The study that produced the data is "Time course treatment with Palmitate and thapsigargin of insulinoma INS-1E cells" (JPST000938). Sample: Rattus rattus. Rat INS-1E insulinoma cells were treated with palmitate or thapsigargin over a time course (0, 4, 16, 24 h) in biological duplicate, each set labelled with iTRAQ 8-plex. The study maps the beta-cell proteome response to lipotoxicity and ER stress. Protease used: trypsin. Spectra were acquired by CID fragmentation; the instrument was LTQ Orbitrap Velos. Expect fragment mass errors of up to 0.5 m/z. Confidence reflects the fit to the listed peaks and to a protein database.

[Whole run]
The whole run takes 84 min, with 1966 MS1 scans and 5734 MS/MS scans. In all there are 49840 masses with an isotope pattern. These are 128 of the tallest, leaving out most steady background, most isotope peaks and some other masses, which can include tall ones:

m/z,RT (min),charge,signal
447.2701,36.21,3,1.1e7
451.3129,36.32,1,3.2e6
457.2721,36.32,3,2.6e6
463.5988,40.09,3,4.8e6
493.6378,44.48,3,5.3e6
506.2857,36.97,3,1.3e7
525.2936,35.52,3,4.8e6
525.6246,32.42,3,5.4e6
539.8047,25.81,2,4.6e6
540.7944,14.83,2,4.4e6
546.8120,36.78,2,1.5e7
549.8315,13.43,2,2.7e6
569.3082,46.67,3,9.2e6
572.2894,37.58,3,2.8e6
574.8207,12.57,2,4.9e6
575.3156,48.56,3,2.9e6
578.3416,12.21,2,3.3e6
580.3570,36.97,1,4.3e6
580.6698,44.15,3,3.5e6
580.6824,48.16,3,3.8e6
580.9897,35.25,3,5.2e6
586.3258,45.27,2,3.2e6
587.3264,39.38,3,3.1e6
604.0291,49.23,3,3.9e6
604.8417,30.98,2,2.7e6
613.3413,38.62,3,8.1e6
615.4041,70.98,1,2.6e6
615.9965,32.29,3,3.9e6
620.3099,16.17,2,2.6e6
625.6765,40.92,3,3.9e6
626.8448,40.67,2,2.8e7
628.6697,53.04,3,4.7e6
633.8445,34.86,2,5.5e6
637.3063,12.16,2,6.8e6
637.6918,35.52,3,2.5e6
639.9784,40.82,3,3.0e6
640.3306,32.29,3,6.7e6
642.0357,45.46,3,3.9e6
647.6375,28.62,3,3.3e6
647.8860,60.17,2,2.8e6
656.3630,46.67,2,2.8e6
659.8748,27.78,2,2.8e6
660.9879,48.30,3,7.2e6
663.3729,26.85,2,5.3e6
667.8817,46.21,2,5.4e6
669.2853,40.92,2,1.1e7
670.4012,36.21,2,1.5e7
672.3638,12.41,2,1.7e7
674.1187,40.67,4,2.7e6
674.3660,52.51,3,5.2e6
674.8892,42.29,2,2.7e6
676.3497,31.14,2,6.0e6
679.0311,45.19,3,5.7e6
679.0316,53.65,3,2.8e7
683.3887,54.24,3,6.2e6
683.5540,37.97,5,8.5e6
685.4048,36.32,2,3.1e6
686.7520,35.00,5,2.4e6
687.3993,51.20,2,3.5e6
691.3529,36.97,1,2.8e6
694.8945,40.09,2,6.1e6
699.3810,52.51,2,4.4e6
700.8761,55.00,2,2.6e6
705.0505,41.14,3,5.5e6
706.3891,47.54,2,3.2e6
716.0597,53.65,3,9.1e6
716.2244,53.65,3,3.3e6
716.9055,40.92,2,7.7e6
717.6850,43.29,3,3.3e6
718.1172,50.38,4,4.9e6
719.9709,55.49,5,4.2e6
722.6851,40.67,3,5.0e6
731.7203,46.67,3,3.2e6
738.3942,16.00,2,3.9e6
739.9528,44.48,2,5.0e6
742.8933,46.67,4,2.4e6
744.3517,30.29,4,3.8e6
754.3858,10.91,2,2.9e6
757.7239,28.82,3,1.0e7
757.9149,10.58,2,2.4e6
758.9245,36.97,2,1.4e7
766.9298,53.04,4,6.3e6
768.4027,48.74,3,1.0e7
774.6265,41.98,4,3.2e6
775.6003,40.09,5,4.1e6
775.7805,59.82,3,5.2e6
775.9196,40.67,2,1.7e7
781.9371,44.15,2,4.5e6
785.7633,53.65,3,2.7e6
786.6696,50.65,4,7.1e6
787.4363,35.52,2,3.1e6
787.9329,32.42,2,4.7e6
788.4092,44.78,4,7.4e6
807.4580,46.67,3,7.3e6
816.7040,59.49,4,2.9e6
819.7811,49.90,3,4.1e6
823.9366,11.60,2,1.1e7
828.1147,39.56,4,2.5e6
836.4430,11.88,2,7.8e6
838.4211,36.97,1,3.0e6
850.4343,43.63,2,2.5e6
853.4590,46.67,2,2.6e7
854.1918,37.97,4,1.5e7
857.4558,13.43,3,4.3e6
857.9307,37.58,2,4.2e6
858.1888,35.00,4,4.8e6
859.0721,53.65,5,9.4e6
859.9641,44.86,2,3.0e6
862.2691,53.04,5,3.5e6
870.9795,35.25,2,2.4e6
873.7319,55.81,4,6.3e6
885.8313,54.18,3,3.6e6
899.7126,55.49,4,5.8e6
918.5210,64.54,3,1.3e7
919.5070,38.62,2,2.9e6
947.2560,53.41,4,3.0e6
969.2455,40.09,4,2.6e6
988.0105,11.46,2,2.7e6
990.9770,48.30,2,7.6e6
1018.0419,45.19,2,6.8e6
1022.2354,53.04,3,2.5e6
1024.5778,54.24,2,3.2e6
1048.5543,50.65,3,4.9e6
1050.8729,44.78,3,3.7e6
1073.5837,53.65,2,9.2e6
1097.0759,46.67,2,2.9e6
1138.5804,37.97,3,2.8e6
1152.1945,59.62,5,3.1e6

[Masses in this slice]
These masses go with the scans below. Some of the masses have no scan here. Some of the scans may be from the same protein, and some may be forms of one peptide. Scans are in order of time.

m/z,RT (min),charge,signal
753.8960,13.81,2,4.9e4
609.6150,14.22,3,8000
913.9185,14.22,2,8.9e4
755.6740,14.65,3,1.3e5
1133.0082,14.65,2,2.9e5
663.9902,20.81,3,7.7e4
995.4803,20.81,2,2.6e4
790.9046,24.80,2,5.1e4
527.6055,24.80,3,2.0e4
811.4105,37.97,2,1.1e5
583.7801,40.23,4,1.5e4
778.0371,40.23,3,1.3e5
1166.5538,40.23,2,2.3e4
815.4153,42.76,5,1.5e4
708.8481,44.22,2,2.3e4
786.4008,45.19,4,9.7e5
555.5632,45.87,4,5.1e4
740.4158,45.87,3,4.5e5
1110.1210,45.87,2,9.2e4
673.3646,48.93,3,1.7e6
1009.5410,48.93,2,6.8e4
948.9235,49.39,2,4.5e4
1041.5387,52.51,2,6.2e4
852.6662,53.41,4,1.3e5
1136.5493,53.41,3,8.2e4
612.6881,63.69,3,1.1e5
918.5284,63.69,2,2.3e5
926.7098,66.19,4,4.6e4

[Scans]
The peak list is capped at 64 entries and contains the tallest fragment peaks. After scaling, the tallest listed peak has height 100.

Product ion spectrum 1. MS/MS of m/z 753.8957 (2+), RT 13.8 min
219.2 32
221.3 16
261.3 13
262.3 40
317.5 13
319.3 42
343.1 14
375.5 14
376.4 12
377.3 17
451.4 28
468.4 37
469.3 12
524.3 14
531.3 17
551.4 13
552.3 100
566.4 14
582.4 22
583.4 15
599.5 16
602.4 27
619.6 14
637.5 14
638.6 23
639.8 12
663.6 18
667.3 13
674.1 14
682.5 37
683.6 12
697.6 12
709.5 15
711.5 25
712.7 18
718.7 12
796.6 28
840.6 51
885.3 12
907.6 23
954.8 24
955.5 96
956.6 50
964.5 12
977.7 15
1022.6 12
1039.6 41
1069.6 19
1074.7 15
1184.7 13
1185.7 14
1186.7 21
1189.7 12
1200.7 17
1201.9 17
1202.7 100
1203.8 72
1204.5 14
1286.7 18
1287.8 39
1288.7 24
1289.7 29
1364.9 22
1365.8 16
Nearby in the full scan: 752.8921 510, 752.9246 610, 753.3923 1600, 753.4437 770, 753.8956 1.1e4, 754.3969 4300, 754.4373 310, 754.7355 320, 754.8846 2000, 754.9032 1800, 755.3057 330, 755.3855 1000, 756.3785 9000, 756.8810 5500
Candidate sequences:
1. [iTRAQ8plex]-YNEEDTK[iTRAQ8plex] - 99%
From: Transcription termination factor 1 (Ttf1, D4A1Z7, Rattus norvegicus)
Labelled peaks:
451.4	y1+
468.4	b1+
469.3	b1+ M+1
552.3	y2+
582.4	b2+
711.5	b3+
796.6	y4+
840.6	b4+
907.6	y5-H2O+
955.5	b5+
956.6	b5+ M+1
1022.6	y6-NH3+
1039.6	y6+

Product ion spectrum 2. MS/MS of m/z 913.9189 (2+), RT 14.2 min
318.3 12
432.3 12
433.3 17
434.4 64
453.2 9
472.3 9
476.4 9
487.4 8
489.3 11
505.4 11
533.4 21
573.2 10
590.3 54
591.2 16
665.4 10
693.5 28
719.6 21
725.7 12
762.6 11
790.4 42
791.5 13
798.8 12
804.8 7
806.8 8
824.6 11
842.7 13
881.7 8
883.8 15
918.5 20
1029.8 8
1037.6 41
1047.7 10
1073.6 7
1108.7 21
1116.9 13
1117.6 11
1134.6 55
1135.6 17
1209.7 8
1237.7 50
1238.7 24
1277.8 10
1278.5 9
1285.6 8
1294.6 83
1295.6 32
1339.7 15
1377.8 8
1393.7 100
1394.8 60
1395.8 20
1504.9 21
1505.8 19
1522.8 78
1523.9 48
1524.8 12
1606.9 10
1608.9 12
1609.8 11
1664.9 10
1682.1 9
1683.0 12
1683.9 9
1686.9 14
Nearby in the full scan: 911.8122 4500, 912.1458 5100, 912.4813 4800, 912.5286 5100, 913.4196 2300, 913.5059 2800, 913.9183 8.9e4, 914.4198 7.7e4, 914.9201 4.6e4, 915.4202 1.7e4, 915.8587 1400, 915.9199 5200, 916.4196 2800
Candidate sequences:
1. [iTRAQ8plex]-EVC[Carbamidomethyl]SEQAETGPC[Carbamidomethyl]R - 99%
From: Amyloid-beta precursor protein (App, P08592, Rattus norvegicus)
Labelled peaks:
318.3	y2-NH3+
432.3	y3+
434.4	b1+
472.3	y4-NH3+
489.3	y4+
505.4	a2+
533.4	b2+
590.3	y5+
591.2	y5+ M+1
665.4	a3+
693.5	b3+
719.6	y6+
762.6	b4-H2O+
790.4	y7+
791.5	y7+ M+1
918.5	y8+
1037.6	b6+
1047.7	y9+
1108.7	b7+
1117.6	y10-NH3+
1134.6	y10+
1135.6	y10+ M+1
1209.7	a8+
1237.7	b8+
1238.7	b8+ M+1
1294.6	y11+
1295.6	y11+ M+1
1377.8	b10-H2O+
1393.7	y12+
1394.8	y12+ M+1

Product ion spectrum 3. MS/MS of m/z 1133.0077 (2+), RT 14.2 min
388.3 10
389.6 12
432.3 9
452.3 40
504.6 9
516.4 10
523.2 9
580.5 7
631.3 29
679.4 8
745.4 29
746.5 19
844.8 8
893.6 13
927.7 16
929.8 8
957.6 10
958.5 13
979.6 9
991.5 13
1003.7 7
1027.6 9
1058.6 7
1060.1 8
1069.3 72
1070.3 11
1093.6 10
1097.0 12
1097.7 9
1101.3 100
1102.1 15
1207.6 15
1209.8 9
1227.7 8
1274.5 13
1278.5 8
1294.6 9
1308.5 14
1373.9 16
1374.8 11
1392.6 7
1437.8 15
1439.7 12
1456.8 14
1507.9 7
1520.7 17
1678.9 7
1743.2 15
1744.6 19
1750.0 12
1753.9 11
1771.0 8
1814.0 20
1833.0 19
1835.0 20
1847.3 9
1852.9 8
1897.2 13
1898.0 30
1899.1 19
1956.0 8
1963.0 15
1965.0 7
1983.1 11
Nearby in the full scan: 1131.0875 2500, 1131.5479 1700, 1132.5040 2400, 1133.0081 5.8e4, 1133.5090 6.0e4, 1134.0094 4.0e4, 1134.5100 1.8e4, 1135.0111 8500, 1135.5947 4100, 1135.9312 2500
Candidate sequences:
1. [iTRAQ8plex]-MAGTM[Dioxidation]ETSEM[Oxidation]VNGAAEQR - 40%
2. something unlisted - 60%
From: Spectrin beta chain (Sptbn1, A6JQC5, Rattus norvegicus), if the peptide is right
Labelled peaks:
432.3	y3+
631.3	y6+
745.4	y7+
844.8	y8+
957.6	b6+
991.5	y9+
1058.6	b7+
1207.6	y11+
1274.5	b9+
1308.5	y12+
1437.8	y13+
1520.7	b11+
1963.0	b16+

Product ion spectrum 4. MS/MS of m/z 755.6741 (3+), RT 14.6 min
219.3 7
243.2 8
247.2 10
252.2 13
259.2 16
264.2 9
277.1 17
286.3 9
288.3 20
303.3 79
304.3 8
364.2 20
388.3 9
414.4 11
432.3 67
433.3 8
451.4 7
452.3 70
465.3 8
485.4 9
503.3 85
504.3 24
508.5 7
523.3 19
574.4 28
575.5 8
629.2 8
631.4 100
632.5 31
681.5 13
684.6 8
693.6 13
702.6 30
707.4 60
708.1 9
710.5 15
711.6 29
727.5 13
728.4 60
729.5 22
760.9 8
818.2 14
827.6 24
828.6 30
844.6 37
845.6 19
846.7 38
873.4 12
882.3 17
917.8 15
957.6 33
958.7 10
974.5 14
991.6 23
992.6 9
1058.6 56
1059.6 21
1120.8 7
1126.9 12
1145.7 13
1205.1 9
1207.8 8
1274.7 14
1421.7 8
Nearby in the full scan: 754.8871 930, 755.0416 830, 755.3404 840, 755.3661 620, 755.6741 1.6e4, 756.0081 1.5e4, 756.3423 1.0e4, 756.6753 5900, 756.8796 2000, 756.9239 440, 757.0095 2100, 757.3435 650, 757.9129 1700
Candidate sequences:
1. [iTRAQ8plex]-MAGTM[Dioxidation]ETSEM[Oxidation]VNGAAEQR - 65%
2. [iTRAQ8plex]-M[Dioxidation]AGTMETSEM[Oxidation]VNGAAEQR - 20%
3. something unlisted - 15%
From: Spectrin beta chain (Sptbn1, A6JQC5, Rattus norvegicus)
Labelled peaks for the first candidate:
252.2	y4++
286.3	y2-NH3+
303.3	y2+
432.3	y3+
433.3	y3+ M+1
485.4	y4-H2O+
503.3	y4+
504.3	y4+ M+1
574.4	y5+
575.5	y5+ M+1
631.4	y6+
632.5	y6+ M+1
702.6	b10-H2O++
710.5	y13-H2O++
711.6	b10++
727.5	y7-H2O+
728.4	y7-NH3+
729.5	y7-NH3+ M+1
760.9	b11++
818.2	b12++
827.6	y8-NH3+
828.6	b5+
844.6	y8+
845.6	y8+ M+1
846.7	b13++
882.3	b14++
917.8	b15++
957.6	b6+
958.7	b6+ M+1
974.5	y9-NH3+
991.6	y9+
992.6	y9+ M+1
1058.6	b7+
1059.6	b7+ M+1
1145.7	b8+
1207.8	y11+
1274.7	b9+
1421.7	b10+

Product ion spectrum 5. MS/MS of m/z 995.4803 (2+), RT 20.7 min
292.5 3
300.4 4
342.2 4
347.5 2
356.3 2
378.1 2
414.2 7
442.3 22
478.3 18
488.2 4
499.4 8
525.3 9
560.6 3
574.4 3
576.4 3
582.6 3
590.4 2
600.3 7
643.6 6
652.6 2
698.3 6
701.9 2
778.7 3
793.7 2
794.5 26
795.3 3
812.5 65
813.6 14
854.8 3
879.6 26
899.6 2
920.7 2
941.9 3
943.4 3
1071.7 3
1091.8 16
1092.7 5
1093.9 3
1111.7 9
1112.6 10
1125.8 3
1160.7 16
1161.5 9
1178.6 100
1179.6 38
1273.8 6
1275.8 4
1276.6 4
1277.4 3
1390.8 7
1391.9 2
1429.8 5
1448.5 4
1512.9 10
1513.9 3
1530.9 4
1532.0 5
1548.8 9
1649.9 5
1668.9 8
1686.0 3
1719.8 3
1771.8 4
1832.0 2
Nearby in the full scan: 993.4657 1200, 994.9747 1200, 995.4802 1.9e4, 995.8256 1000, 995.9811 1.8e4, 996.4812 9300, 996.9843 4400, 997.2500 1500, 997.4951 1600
Candidate sequences:
1. [iTRAQ8plex]-HTGPN[Deamidated]SPDTANDGFVR - 90%
From: Heterogeneous nuclear ribonucleoprotein H (Hnrnph1, Q8VHV7, Rattus norvegicus) (or a close relative)
Labelled peaks:
414.2	a1+
442.3	b1+
478.3	y4+
525.3	b2-H2O+
576.4	y5-NH3+
582.6	b3-H2O+
600.3	b3+
794.5	b5-H2O+
812.5	b5+
813.6	b5+ M+1
879.6	y8+
899.6	b6+
1091.8	y10+
1092.7	y10+ M+1
1111.7	b8+
1160.7	y11-H2O+
1161.5	y11-NH3+
1178.6	y11+
1179.6	y11+ M+1
1275.8	y12-H2O+
1390.8	y13+
1391.9	y13+ M+1
1429.8	y14-H2O+
1512.9	b12+
1513.9	b12+ M+1
1530.9	y15-H2O+
1548.8	y15+

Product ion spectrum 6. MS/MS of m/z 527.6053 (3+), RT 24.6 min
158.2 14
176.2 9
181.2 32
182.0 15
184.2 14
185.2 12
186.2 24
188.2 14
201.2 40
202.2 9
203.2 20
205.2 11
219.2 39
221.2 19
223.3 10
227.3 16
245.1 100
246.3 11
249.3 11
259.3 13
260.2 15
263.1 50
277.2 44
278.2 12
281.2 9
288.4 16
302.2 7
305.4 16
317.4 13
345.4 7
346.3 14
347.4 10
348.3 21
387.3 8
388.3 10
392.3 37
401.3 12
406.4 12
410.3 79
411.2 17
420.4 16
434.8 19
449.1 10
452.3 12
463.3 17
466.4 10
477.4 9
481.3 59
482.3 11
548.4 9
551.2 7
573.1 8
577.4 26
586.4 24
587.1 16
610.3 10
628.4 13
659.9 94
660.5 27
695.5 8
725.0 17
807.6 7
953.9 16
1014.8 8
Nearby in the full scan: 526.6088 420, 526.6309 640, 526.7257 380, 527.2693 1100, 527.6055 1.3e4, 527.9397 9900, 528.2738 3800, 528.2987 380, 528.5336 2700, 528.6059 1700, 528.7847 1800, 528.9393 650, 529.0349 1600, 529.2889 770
Candidate sequences:
1. [iTRAQ8plex]-TK[iTRAQ8plex]DFAM[Oxidation]ED - 90%
From: Protein arginine N-methyltransferase 6 (Prmt6, A6HV52, Rattus norvegicus)
Labelled peaks:
263.1	y2+
392.3	y3-H2O+
406.4	b1+
410.3	y3+
411.2	y3+ M+1
477.4	b3++
481.3	y4+
482.3	y4+ M+1
551.2	b4++
586.4	b5++
628.4	y5+
659.9	b6++

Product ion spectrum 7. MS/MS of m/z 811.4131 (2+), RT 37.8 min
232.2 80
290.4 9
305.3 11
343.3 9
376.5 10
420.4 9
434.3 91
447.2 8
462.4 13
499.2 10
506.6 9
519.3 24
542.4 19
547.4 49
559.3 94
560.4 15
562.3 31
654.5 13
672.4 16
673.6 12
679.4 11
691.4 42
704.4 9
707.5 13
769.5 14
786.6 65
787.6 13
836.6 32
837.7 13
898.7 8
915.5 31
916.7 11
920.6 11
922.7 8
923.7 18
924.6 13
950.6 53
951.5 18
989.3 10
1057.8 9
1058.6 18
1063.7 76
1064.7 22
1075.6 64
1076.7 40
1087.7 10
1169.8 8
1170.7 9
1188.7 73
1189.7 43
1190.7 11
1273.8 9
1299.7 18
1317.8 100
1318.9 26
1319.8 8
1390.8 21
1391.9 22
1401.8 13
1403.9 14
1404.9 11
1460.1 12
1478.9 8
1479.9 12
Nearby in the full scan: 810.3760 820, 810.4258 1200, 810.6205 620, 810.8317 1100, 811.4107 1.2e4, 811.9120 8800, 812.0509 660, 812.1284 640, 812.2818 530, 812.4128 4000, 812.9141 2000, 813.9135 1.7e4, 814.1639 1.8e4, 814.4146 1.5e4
Candidate sequences:
1. [iTRAQ8plex]-ELC[Carbamidomethyl]ENLPTEGR - 99%
From: Serine/threonine-protein phosphatase 2A 65 kDa regulatory subunit A beta isoform (Ppp2r1b, Q4QQT4, Rattus norvegicus)
Labelled peaks:
232.2	y2+
343.3	y3-H2O+
434.3	b1+
462.4	y4+
519.3	a2+
542.4	y5-NH3+
547.4	b2+
559.3	y5+
560.4	y5+ M+1
654.5	y6-H2O+
672.4	y6+
679.4	a3+
707.5	b3+
769.5	y7-NH3+
786.6	y7+
787.6	y7+ M+1
836.6	b4+
837.7	b4+ M+1
915.5	y8+
916.7	y8+ M+1
950.6	b5+
951.5	b5+ M+1
1058.6	y9-NH3+
1063.7	b6+
1064.7	b6+ M+1
1075.6	y9+
1076.7	y9+ M+1
1170.7	y10-H2O+
1188.7	y10+
1189.7	y10+ M+1
1390.8	b9+
1391.9	b9+ M+1

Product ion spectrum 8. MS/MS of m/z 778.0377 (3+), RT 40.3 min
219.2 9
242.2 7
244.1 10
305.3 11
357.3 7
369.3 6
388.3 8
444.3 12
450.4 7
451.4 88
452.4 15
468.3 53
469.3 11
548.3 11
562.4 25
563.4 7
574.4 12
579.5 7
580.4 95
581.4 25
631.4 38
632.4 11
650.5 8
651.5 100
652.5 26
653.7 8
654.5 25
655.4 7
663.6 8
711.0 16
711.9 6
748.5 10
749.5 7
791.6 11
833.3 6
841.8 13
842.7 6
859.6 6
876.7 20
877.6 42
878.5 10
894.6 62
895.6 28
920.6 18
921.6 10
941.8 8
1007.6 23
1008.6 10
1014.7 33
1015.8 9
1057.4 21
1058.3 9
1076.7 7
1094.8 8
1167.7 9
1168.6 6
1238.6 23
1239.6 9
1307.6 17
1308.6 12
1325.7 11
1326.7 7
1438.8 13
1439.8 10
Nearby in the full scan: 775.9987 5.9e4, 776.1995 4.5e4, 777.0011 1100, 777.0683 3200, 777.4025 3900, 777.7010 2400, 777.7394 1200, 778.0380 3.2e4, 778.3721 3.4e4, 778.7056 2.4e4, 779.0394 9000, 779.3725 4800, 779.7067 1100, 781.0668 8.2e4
Candidate sequences:
1. [iTRAQ8plex]-YYC[Carbamidomethyl]ESC[Carbamidomethyl]ASLQDAEK[iTRAQ8plex] - 99%
From: ubiquitinyl hydrolase 1 (Usp35, F1M8S4, Rattus norvegicus)
Labelled peaks:
451.4	y1+
452.4	y1+ M+1
468.3	b1+
469.3	b1+ M+1
548.3	y7++
562.4	y2-H2O+
574.4	y8-H2O++
580.4	y2+
581.4	y2+ M+1
631.4	b2+
632.4	b2+ M+1
651.5	y3+
652.5	y3+ M+1
654.5	b8-H2O++ or y9-H2O++
711.0	b9-H2O++
748.5	y4-H2O+
791.6	b3+
841.8	b11++
894.6	y5+
895.6	y5+ M+1
920.6	b4+
921.6	b4+ M+1
941.8	b13++
1007.6	y6+ or b5+
1076.7	y7-H2O+
1094.8	y7+
1167.7	b6+
1168.6	b6+ M+1
1238.6	b7+
1239.6	b7+ M+1
1307.6	b8-H2O+
1308.6	b8-H2O+ M+1
1325.7	y9+ or b8+
1438.8	b9+
1439.8	b9+ M+1

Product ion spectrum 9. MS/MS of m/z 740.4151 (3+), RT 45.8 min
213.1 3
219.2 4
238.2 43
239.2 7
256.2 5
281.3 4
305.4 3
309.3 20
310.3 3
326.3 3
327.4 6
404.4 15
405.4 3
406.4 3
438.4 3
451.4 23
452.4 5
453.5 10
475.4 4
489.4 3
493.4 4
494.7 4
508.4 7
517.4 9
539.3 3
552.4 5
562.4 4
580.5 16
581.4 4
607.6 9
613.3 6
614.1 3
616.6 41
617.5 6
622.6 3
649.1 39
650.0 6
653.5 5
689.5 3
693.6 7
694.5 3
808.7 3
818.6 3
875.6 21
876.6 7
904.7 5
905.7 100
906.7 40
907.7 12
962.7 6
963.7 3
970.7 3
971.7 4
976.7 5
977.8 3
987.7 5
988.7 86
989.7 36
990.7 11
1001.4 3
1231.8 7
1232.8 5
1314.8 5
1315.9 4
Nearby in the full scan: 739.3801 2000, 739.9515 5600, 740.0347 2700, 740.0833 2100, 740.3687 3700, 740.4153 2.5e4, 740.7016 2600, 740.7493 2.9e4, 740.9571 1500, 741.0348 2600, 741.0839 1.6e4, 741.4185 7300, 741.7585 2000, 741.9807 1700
Candidate sequences:
1. [iTRAQ8plex]-TSPVEGLPGTAPDLEK[iTRAQ8plex] - 99%
From: Plasma membrane calcium-transporting ATPase 2 (Atp2b2, P11506, Rattus norvegicus)
Labelled peaks:
406.4	b1+
451.4	y1+
452.4	y1+ M+1
453.5	y5++
475.4	b2-H2O+
493.4	b2+
580.5	y2+
581.4	y2+ M+1
607.6	y9-H2O++
616.6	y9++
622.6	b10++
649.1	b11-H2O++
689.5	b4+
693.6	y3+
694.5	y3+ M+1
808.7	y4+
818.6	b5+
875.6	b6+
876.6	b6+ M+1
905.7	y5+
906.7	y5+ M+1
970.7	b7-H2O+
976.7	y6+
977.8	y6+ M+1
988.7	b7+
989.7	b7+ M+1
1231.8	y9+
1232.8	y9+ M+1
1314.8	b11+
1315.9	b11+ M+1

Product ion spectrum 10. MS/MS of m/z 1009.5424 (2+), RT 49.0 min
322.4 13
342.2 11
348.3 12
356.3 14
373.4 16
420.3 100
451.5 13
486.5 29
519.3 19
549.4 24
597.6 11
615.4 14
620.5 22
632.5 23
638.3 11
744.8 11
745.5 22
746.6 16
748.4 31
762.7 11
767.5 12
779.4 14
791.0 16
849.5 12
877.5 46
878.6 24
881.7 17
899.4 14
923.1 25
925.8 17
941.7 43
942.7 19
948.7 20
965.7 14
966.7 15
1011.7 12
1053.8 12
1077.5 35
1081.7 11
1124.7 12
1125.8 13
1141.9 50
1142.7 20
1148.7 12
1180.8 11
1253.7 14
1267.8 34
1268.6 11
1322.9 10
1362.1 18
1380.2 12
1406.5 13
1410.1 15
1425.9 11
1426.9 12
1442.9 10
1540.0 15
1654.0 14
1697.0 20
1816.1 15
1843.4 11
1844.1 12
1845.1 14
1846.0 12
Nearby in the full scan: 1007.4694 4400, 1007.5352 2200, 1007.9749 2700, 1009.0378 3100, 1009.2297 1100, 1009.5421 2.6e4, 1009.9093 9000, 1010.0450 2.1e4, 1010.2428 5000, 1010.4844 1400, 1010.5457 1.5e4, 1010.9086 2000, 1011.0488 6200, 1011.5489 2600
Candidate sequences:
1. [iTRAQ8plex]-DEAQEAEAVRELVVR - 99%
From: Alpha-N-acetylglucosaminidase (Naglu, D3ZZL3, Rattus norvegicus)
Labelled peaks:
356.3	y3-NH3+
373.4	y3+
420.3	b1+
486.5	y4+
549.4	b2+
597.6	y5-H2O+
615.4	y5+
620.5	b3+
748.4	b4+
849.5	a5+
877.5	b5+
878.6	b5+ M+1
941.7	y8+
942.7	y8+ M+1
948.7	b6+
1077.5	b7+
1124.7	y10-NH3+
1141.9	y10+
1142.7	y10+ M+1
1148.7	b8+
1253.7	y11-NH3+
1816.1	a14+
1844.1	b14+
1845.1	b14+ M+1

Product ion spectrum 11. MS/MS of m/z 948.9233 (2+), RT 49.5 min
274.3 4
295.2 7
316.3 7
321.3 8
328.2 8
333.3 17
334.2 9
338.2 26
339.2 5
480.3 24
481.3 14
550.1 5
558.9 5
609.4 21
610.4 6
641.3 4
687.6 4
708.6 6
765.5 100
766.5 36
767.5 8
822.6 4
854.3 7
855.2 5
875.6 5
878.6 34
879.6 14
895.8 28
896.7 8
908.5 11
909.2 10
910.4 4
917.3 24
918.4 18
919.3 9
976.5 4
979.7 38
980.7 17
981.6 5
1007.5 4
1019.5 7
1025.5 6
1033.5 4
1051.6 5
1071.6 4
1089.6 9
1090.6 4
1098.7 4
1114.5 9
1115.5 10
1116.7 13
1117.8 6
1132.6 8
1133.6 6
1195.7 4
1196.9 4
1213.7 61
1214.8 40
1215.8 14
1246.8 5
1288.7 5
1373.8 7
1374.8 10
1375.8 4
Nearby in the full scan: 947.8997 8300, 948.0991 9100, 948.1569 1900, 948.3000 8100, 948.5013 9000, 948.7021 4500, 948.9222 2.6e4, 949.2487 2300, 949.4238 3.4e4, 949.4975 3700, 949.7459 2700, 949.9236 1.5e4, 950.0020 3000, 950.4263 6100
Candidate sequences: none found

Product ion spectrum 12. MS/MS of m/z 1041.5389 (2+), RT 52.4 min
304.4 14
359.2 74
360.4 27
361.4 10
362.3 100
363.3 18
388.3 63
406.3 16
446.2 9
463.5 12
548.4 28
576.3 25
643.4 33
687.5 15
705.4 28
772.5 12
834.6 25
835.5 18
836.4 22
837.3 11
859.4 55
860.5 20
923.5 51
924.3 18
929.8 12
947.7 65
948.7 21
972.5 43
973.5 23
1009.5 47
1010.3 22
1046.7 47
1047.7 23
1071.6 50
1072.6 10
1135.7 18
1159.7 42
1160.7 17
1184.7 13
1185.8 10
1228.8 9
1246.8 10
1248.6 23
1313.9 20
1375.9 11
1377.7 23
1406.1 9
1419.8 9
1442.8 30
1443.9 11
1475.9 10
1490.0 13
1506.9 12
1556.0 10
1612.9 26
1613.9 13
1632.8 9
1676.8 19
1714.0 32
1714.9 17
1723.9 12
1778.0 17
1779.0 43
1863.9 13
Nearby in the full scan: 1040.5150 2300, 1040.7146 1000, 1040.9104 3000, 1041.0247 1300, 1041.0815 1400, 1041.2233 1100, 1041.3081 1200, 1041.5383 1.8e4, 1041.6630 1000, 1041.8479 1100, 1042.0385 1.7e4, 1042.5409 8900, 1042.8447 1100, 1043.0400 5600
Candidate sequences:
1. [iTRAQ8plex]-TGLEELVLSEM[Oxidation]NSPSR - 99%
From: GRIP1-associated protein 1 (Gripap1, Q9JHZ4, Rattus norvegicus)
Labelled peaks:
359.2	y3+
406.3	b1+
446.2	y4+
463.5	b2+
548.4	a3+
576.3	b3+
687.5	b4-H2O+
705.4	b4+
834.6	b5+
836.4	y7+
837.3	y7+ M+1
923.5	y8+
924.3	y8+ M+1
947.7	b6+
948.7	b6+ M+1
1046.7	b7+
1047.7	b7+ M+1
1135.7	y10+
1159.7	b8+
1160.7	b8+ M+1
1228.8	b9-H2O+
1246.8	b9+
1248.6	y11+
1375.9	b10+
1377.7	y12+
1506.9	y13+
1676.8	y15+
1723.9	b13+

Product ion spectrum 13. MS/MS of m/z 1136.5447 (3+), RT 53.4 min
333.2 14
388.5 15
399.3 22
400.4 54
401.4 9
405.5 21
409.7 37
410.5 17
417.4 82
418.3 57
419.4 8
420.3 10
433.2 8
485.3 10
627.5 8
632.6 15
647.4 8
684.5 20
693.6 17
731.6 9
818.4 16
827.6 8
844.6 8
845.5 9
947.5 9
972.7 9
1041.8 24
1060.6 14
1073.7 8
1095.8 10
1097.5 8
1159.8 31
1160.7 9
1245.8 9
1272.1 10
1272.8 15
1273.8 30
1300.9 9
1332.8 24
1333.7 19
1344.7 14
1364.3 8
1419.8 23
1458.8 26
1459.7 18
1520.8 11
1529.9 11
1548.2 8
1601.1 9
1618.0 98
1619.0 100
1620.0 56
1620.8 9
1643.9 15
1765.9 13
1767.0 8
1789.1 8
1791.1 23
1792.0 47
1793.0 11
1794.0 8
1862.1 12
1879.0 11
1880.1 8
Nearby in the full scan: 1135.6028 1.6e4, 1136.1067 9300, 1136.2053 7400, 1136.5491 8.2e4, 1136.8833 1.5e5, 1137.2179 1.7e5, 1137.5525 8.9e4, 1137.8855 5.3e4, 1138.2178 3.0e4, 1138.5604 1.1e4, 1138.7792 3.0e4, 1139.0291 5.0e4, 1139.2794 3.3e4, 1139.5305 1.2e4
Candidate sequences:
1. [iTRAQ8plex]-M[Oxidation]GHGDEIVLADANFPTSSIC[Carbamidomethyl]QC[Carbamidomethyl]GPIEIR - 98%
From: Fucose mutarotase (RGD1311186_predicted, A6HXF9, Rattus norvegicus)
Labelled peaks:
399.3	y3-H2O+
400.4	y3-NH3+
401.4	y3-NH3+ M+1
409.7	b5++
417.4	y3+
627.5	y5+
684.5	y6+
818.4	b5+
827.6	y7-NH3+
844.6	y7+
947.5	b6+
972.7	y8+
1060.6	b7+
1159.8	b8+
1160.7	b8+ M+1
1245.8	y10+
1272.8	b9+
1273.8	b21-H2O++
1332.8	y11+
1333.7	y11+ M+1
1419.8	y12+
1458.8	b11+
1459.7	b11+ M+1
1520.8	y13+
1529.9	b12+
1643.9	b13+
1791.1	b14+
1879.0	y16+
1880.1	y16+ M+1

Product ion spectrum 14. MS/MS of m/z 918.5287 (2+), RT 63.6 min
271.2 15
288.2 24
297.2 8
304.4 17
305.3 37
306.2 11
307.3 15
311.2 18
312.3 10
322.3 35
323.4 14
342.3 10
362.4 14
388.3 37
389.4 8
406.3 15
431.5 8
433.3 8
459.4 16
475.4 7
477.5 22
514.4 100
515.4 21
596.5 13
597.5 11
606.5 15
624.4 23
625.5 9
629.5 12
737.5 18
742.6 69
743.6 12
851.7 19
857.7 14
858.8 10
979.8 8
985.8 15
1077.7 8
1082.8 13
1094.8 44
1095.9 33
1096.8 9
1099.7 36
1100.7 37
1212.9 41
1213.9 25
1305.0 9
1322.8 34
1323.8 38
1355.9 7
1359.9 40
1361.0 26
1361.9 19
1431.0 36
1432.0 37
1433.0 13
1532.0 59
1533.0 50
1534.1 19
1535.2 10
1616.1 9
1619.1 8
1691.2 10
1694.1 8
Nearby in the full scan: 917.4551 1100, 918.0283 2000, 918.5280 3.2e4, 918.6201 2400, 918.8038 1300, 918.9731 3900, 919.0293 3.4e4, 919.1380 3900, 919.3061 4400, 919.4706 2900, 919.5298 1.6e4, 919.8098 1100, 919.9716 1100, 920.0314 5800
Candidate sequences:
1. [iTRAQ8plex]-TAFLNQDLDLLLR - 99%
From: Alpha-N-acetylglucosaminidase (Naglu, D3ZZL3, Rattus norvegicus)
Labelled peaks:
271.2	y2-NH3+
288.2	y2+
406.3	b1+
459.4	b2-H2O+
477.5	b2+
514.4	y4+
515.4	y4+ M+1
596.5	a3+
606.5	b3-H2O+
624.4	b3+
625.5	b3+ M+1
629.5	y5+
737.5	b4+
742.6	y6+
743.6	y6+ M+1
851.7	b5+
857.7	y7+
858.8	y7+ M+1
979.8	b6+
985.8	y8+
1077.7	b7-NH3+
1094.8	b7+
1095.9	b7+ M+1
1099.7	y9+
1212.9	y10+
1213.9	y10+ M+1
1322.8	b9+
1359.9	y11+
1361.0	y11+ M+1
1431.0	y12+
1432.0	y12+ M+1
1532.0	b11-NH3+
1533.0	b11-NH3+ M+1

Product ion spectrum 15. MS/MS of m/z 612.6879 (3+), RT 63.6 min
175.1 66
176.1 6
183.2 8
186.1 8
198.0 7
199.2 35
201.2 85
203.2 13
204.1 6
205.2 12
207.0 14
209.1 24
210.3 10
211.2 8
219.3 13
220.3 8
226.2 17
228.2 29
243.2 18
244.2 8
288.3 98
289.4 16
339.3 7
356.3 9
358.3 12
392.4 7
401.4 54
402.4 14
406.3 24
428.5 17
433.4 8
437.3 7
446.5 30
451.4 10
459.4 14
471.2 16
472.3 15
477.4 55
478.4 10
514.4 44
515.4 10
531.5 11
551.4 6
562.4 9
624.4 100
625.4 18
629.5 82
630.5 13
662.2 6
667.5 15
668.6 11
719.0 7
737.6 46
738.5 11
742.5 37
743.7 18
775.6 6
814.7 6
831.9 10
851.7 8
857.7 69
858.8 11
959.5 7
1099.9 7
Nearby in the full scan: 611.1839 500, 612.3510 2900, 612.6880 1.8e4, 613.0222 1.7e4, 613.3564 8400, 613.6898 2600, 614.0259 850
The same neutral mass as scan 14, in a different charge state and at about the same time. Shared peaks include scan 14's b4+, b5+, y2+, y4+, y5+, y6+, y7+ and y9+.
Candidate sequences:
1. [iTRAQ8plex]-TAFLNQDLDLLLR - 99%
From: Alpha-N-acetylglucosaminidase (Naglu, D3ZZL3, Rattus norvegicus)
Labelled peaks:
175.1	y1+
201.2	y3++
288.3	y2+
401.4	y3+
402.4	y3+ M+1
406.3	b1+
459.4	b2-H2O+
477.4	b2+
478.4	b2+ M+1
514.4	y4+
515.4	y4+ M+1
624.4	b3+
625.4	b3+ M+1
629.5	y5+
630.5	y5+ M+1
662.2	b9++
737.6	b4+
738.5	b4+ M+1
742.5	y6+
831.9	b12++
851.7	b5+
857.7	y7+
858.8	y7+ M+1
1099.9	y9+

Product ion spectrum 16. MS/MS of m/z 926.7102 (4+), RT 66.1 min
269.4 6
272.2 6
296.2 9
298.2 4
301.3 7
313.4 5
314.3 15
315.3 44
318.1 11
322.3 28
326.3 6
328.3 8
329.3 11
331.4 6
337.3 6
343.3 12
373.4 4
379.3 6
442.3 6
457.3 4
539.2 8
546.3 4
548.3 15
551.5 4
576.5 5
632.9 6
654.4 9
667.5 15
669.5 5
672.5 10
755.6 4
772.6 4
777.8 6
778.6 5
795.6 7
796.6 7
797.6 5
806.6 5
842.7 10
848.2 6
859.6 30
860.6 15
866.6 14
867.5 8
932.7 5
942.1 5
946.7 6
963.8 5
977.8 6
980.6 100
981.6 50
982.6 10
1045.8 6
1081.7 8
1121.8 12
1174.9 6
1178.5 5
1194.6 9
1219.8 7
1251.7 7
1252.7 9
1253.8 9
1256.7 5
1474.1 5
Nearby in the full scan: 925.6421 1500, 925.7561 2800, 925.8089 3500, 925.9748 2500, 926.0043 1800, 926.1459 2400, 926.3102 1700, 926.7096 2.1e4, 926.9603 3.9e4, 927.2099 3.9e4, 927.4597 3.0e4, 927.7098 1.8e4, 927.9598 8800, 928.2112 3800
Candidate sequences: no reliable match

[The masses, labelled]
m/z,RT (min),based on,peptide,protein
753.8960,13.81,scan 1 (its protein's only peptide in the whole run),[iTRAQ8plex]-YNEEDTK[iTRAQ8plex],Ttf1 (rests on one peptide)
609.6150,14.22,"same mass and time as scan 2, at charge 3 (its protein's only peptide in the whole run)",[iTRAQ8plex]-EVC[Carbamidomethyl]SEQAETGPC[Carbamidomethyl]R,App (rests on one peptide)
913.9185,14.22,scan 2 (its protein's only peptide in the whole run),[iTRAQ8plex]-EVC[Carbamidomethyl]SEQAETGPC[Carbamidomethyl]R,App (rests on one peptide)
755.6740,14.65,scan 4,[iTRAQ8plex]-MAGTM[Dioxidation]ETSEM[Oxidation]VNGAAEQR (site uncertain),Sptbn1
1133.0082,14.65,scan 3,[iTRAQ8plex]-MAGTM[Dioxidation]ETSEM[Oxidation]VNGAAEQR (only a guess),"Sptbn1, if the peptide is right"
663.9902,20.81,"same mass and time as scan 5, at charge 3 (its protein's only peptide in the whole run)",[iTRAQ8plex]-HTGPN[Deamidated]SPDTANDGFVR,Hnrnph1 (or a close relative) (rests on one peptide)
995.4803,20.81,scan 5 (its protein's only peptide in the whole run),[iTRAQ8plex]-HTGPN[Deamidated]SPDTANDGFVR,Hnrnph1 (or a close relative) (rests on one peptide)
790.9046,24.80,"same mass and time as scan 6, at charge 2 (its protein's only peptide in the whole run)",[iTRAQ8plex]-TK[iTRAQ8plex]DFAM[Oxidation]ED,Prmt6 (rests on one peptide)
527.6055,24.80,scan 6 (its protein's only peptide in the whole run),[iTRAQ8plex]-TK[iTRAQ8plex]DFAM[Oxidation]ED,Prmt6 (rests on one peptide)
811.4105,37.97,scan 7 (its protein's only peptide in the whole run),[iTRAQ8plex]-ELC[Carbamidomethyl]ENLPTEGR,Ppp2r1b (rests on one peptide)
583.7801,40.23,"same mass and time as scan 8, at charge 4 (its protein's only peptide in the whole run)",[iTRAQ8plex]-YYC[Carbamidomethyl]ESC[Carbamidomethyl]ASLQDAEK[iTRAQ8plex],Usp35 (rests on one peptide)
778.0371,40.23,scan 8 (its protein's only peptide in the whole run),[iTRAQ8plex]-YYC[Carbamidomethyl]ESC[Carbamidomethyl]ASLQDAEK[iTRAQ8plex],Usp35 (rests on one peptide)
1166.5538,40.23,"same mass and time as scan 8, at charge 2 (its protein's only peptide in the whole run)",[iTRAQ8plex]-YYC[Carbamidomethyl]ESC[Carbamidomethyl]ASLQDAEK[iTRAQ8plex],Usp35 (rests on one peptide)
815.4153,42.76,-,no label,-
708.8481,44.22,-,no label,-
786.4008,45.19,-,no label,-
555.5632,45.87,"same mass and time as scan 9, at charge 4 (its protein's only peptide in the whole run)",[iTRAQ8plex]-TSPVEGLPGTAPDLEK[iTRAQ8plex],Atp2b2 (rests on one peptide)
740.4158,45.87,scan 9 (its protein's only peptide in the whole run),[iTRAQ8plex]-TSPVEGLPGTAPDLEK[iTRAQ8plex],Atp2b2 (rests on one peptide)
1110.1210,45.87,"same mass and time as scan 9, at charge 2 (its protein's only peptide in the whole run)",[iTRAQ8plex]-TSPVEGLPGTAPDLEK[iTRAQ8plex],Atp2b2 (rests on one peptide)
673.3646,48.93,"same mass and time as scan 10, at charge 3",[iTRAQ8plex]-DEAQEAEAVRELVVR,Naglu
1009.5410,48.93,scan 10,[iTRAQ8plex]-DEAQEAEAVRELVVR,Naglu
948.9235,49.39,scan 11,no label,-
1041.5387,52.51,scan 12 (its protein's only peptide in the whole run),[iTRAQ8plex]-TGLEELVLSEM[Oxidation]NSPSR,Gripap1 (rests on one peptide)
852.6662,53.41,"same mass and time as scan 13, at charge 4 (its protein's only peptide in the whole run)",[iTRAQ8plex]-M[Oxidation]GHGDEIVLADANFPTSSIC[Carbamidomethyl]QC[Carbamidomethyl]GPIEIR,Fucose mutarotase (A6HXF9) (rests on one peptide)
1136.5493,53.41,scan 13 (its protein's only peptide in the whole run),[iTRAQ8plex]-M[Oxidation]GHGDEIVLADANFPTSSIC[Carbamidomethyl]QC[Carbamidomethyl]GPIEIR,Fucose mutarotase (A6HXF9) (rests on one peptide)
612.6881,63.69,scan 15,[iTRAQ8plex]-TAFLNQDLDLLLR,Naglu
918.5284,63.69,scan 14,[iTRAQ8plex]-TAFLNQDLDLLLR,Naglu
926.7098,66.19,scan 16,no label,-

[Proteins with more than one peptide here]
- Scans 10, 14 and 15: 2 peptides of Alpha-N-acetylglucosaminidase (Naglu, D3ZZL3, Rattus norvegicus). These scans cover residues 22-36 and 579-591 of its 739 residues.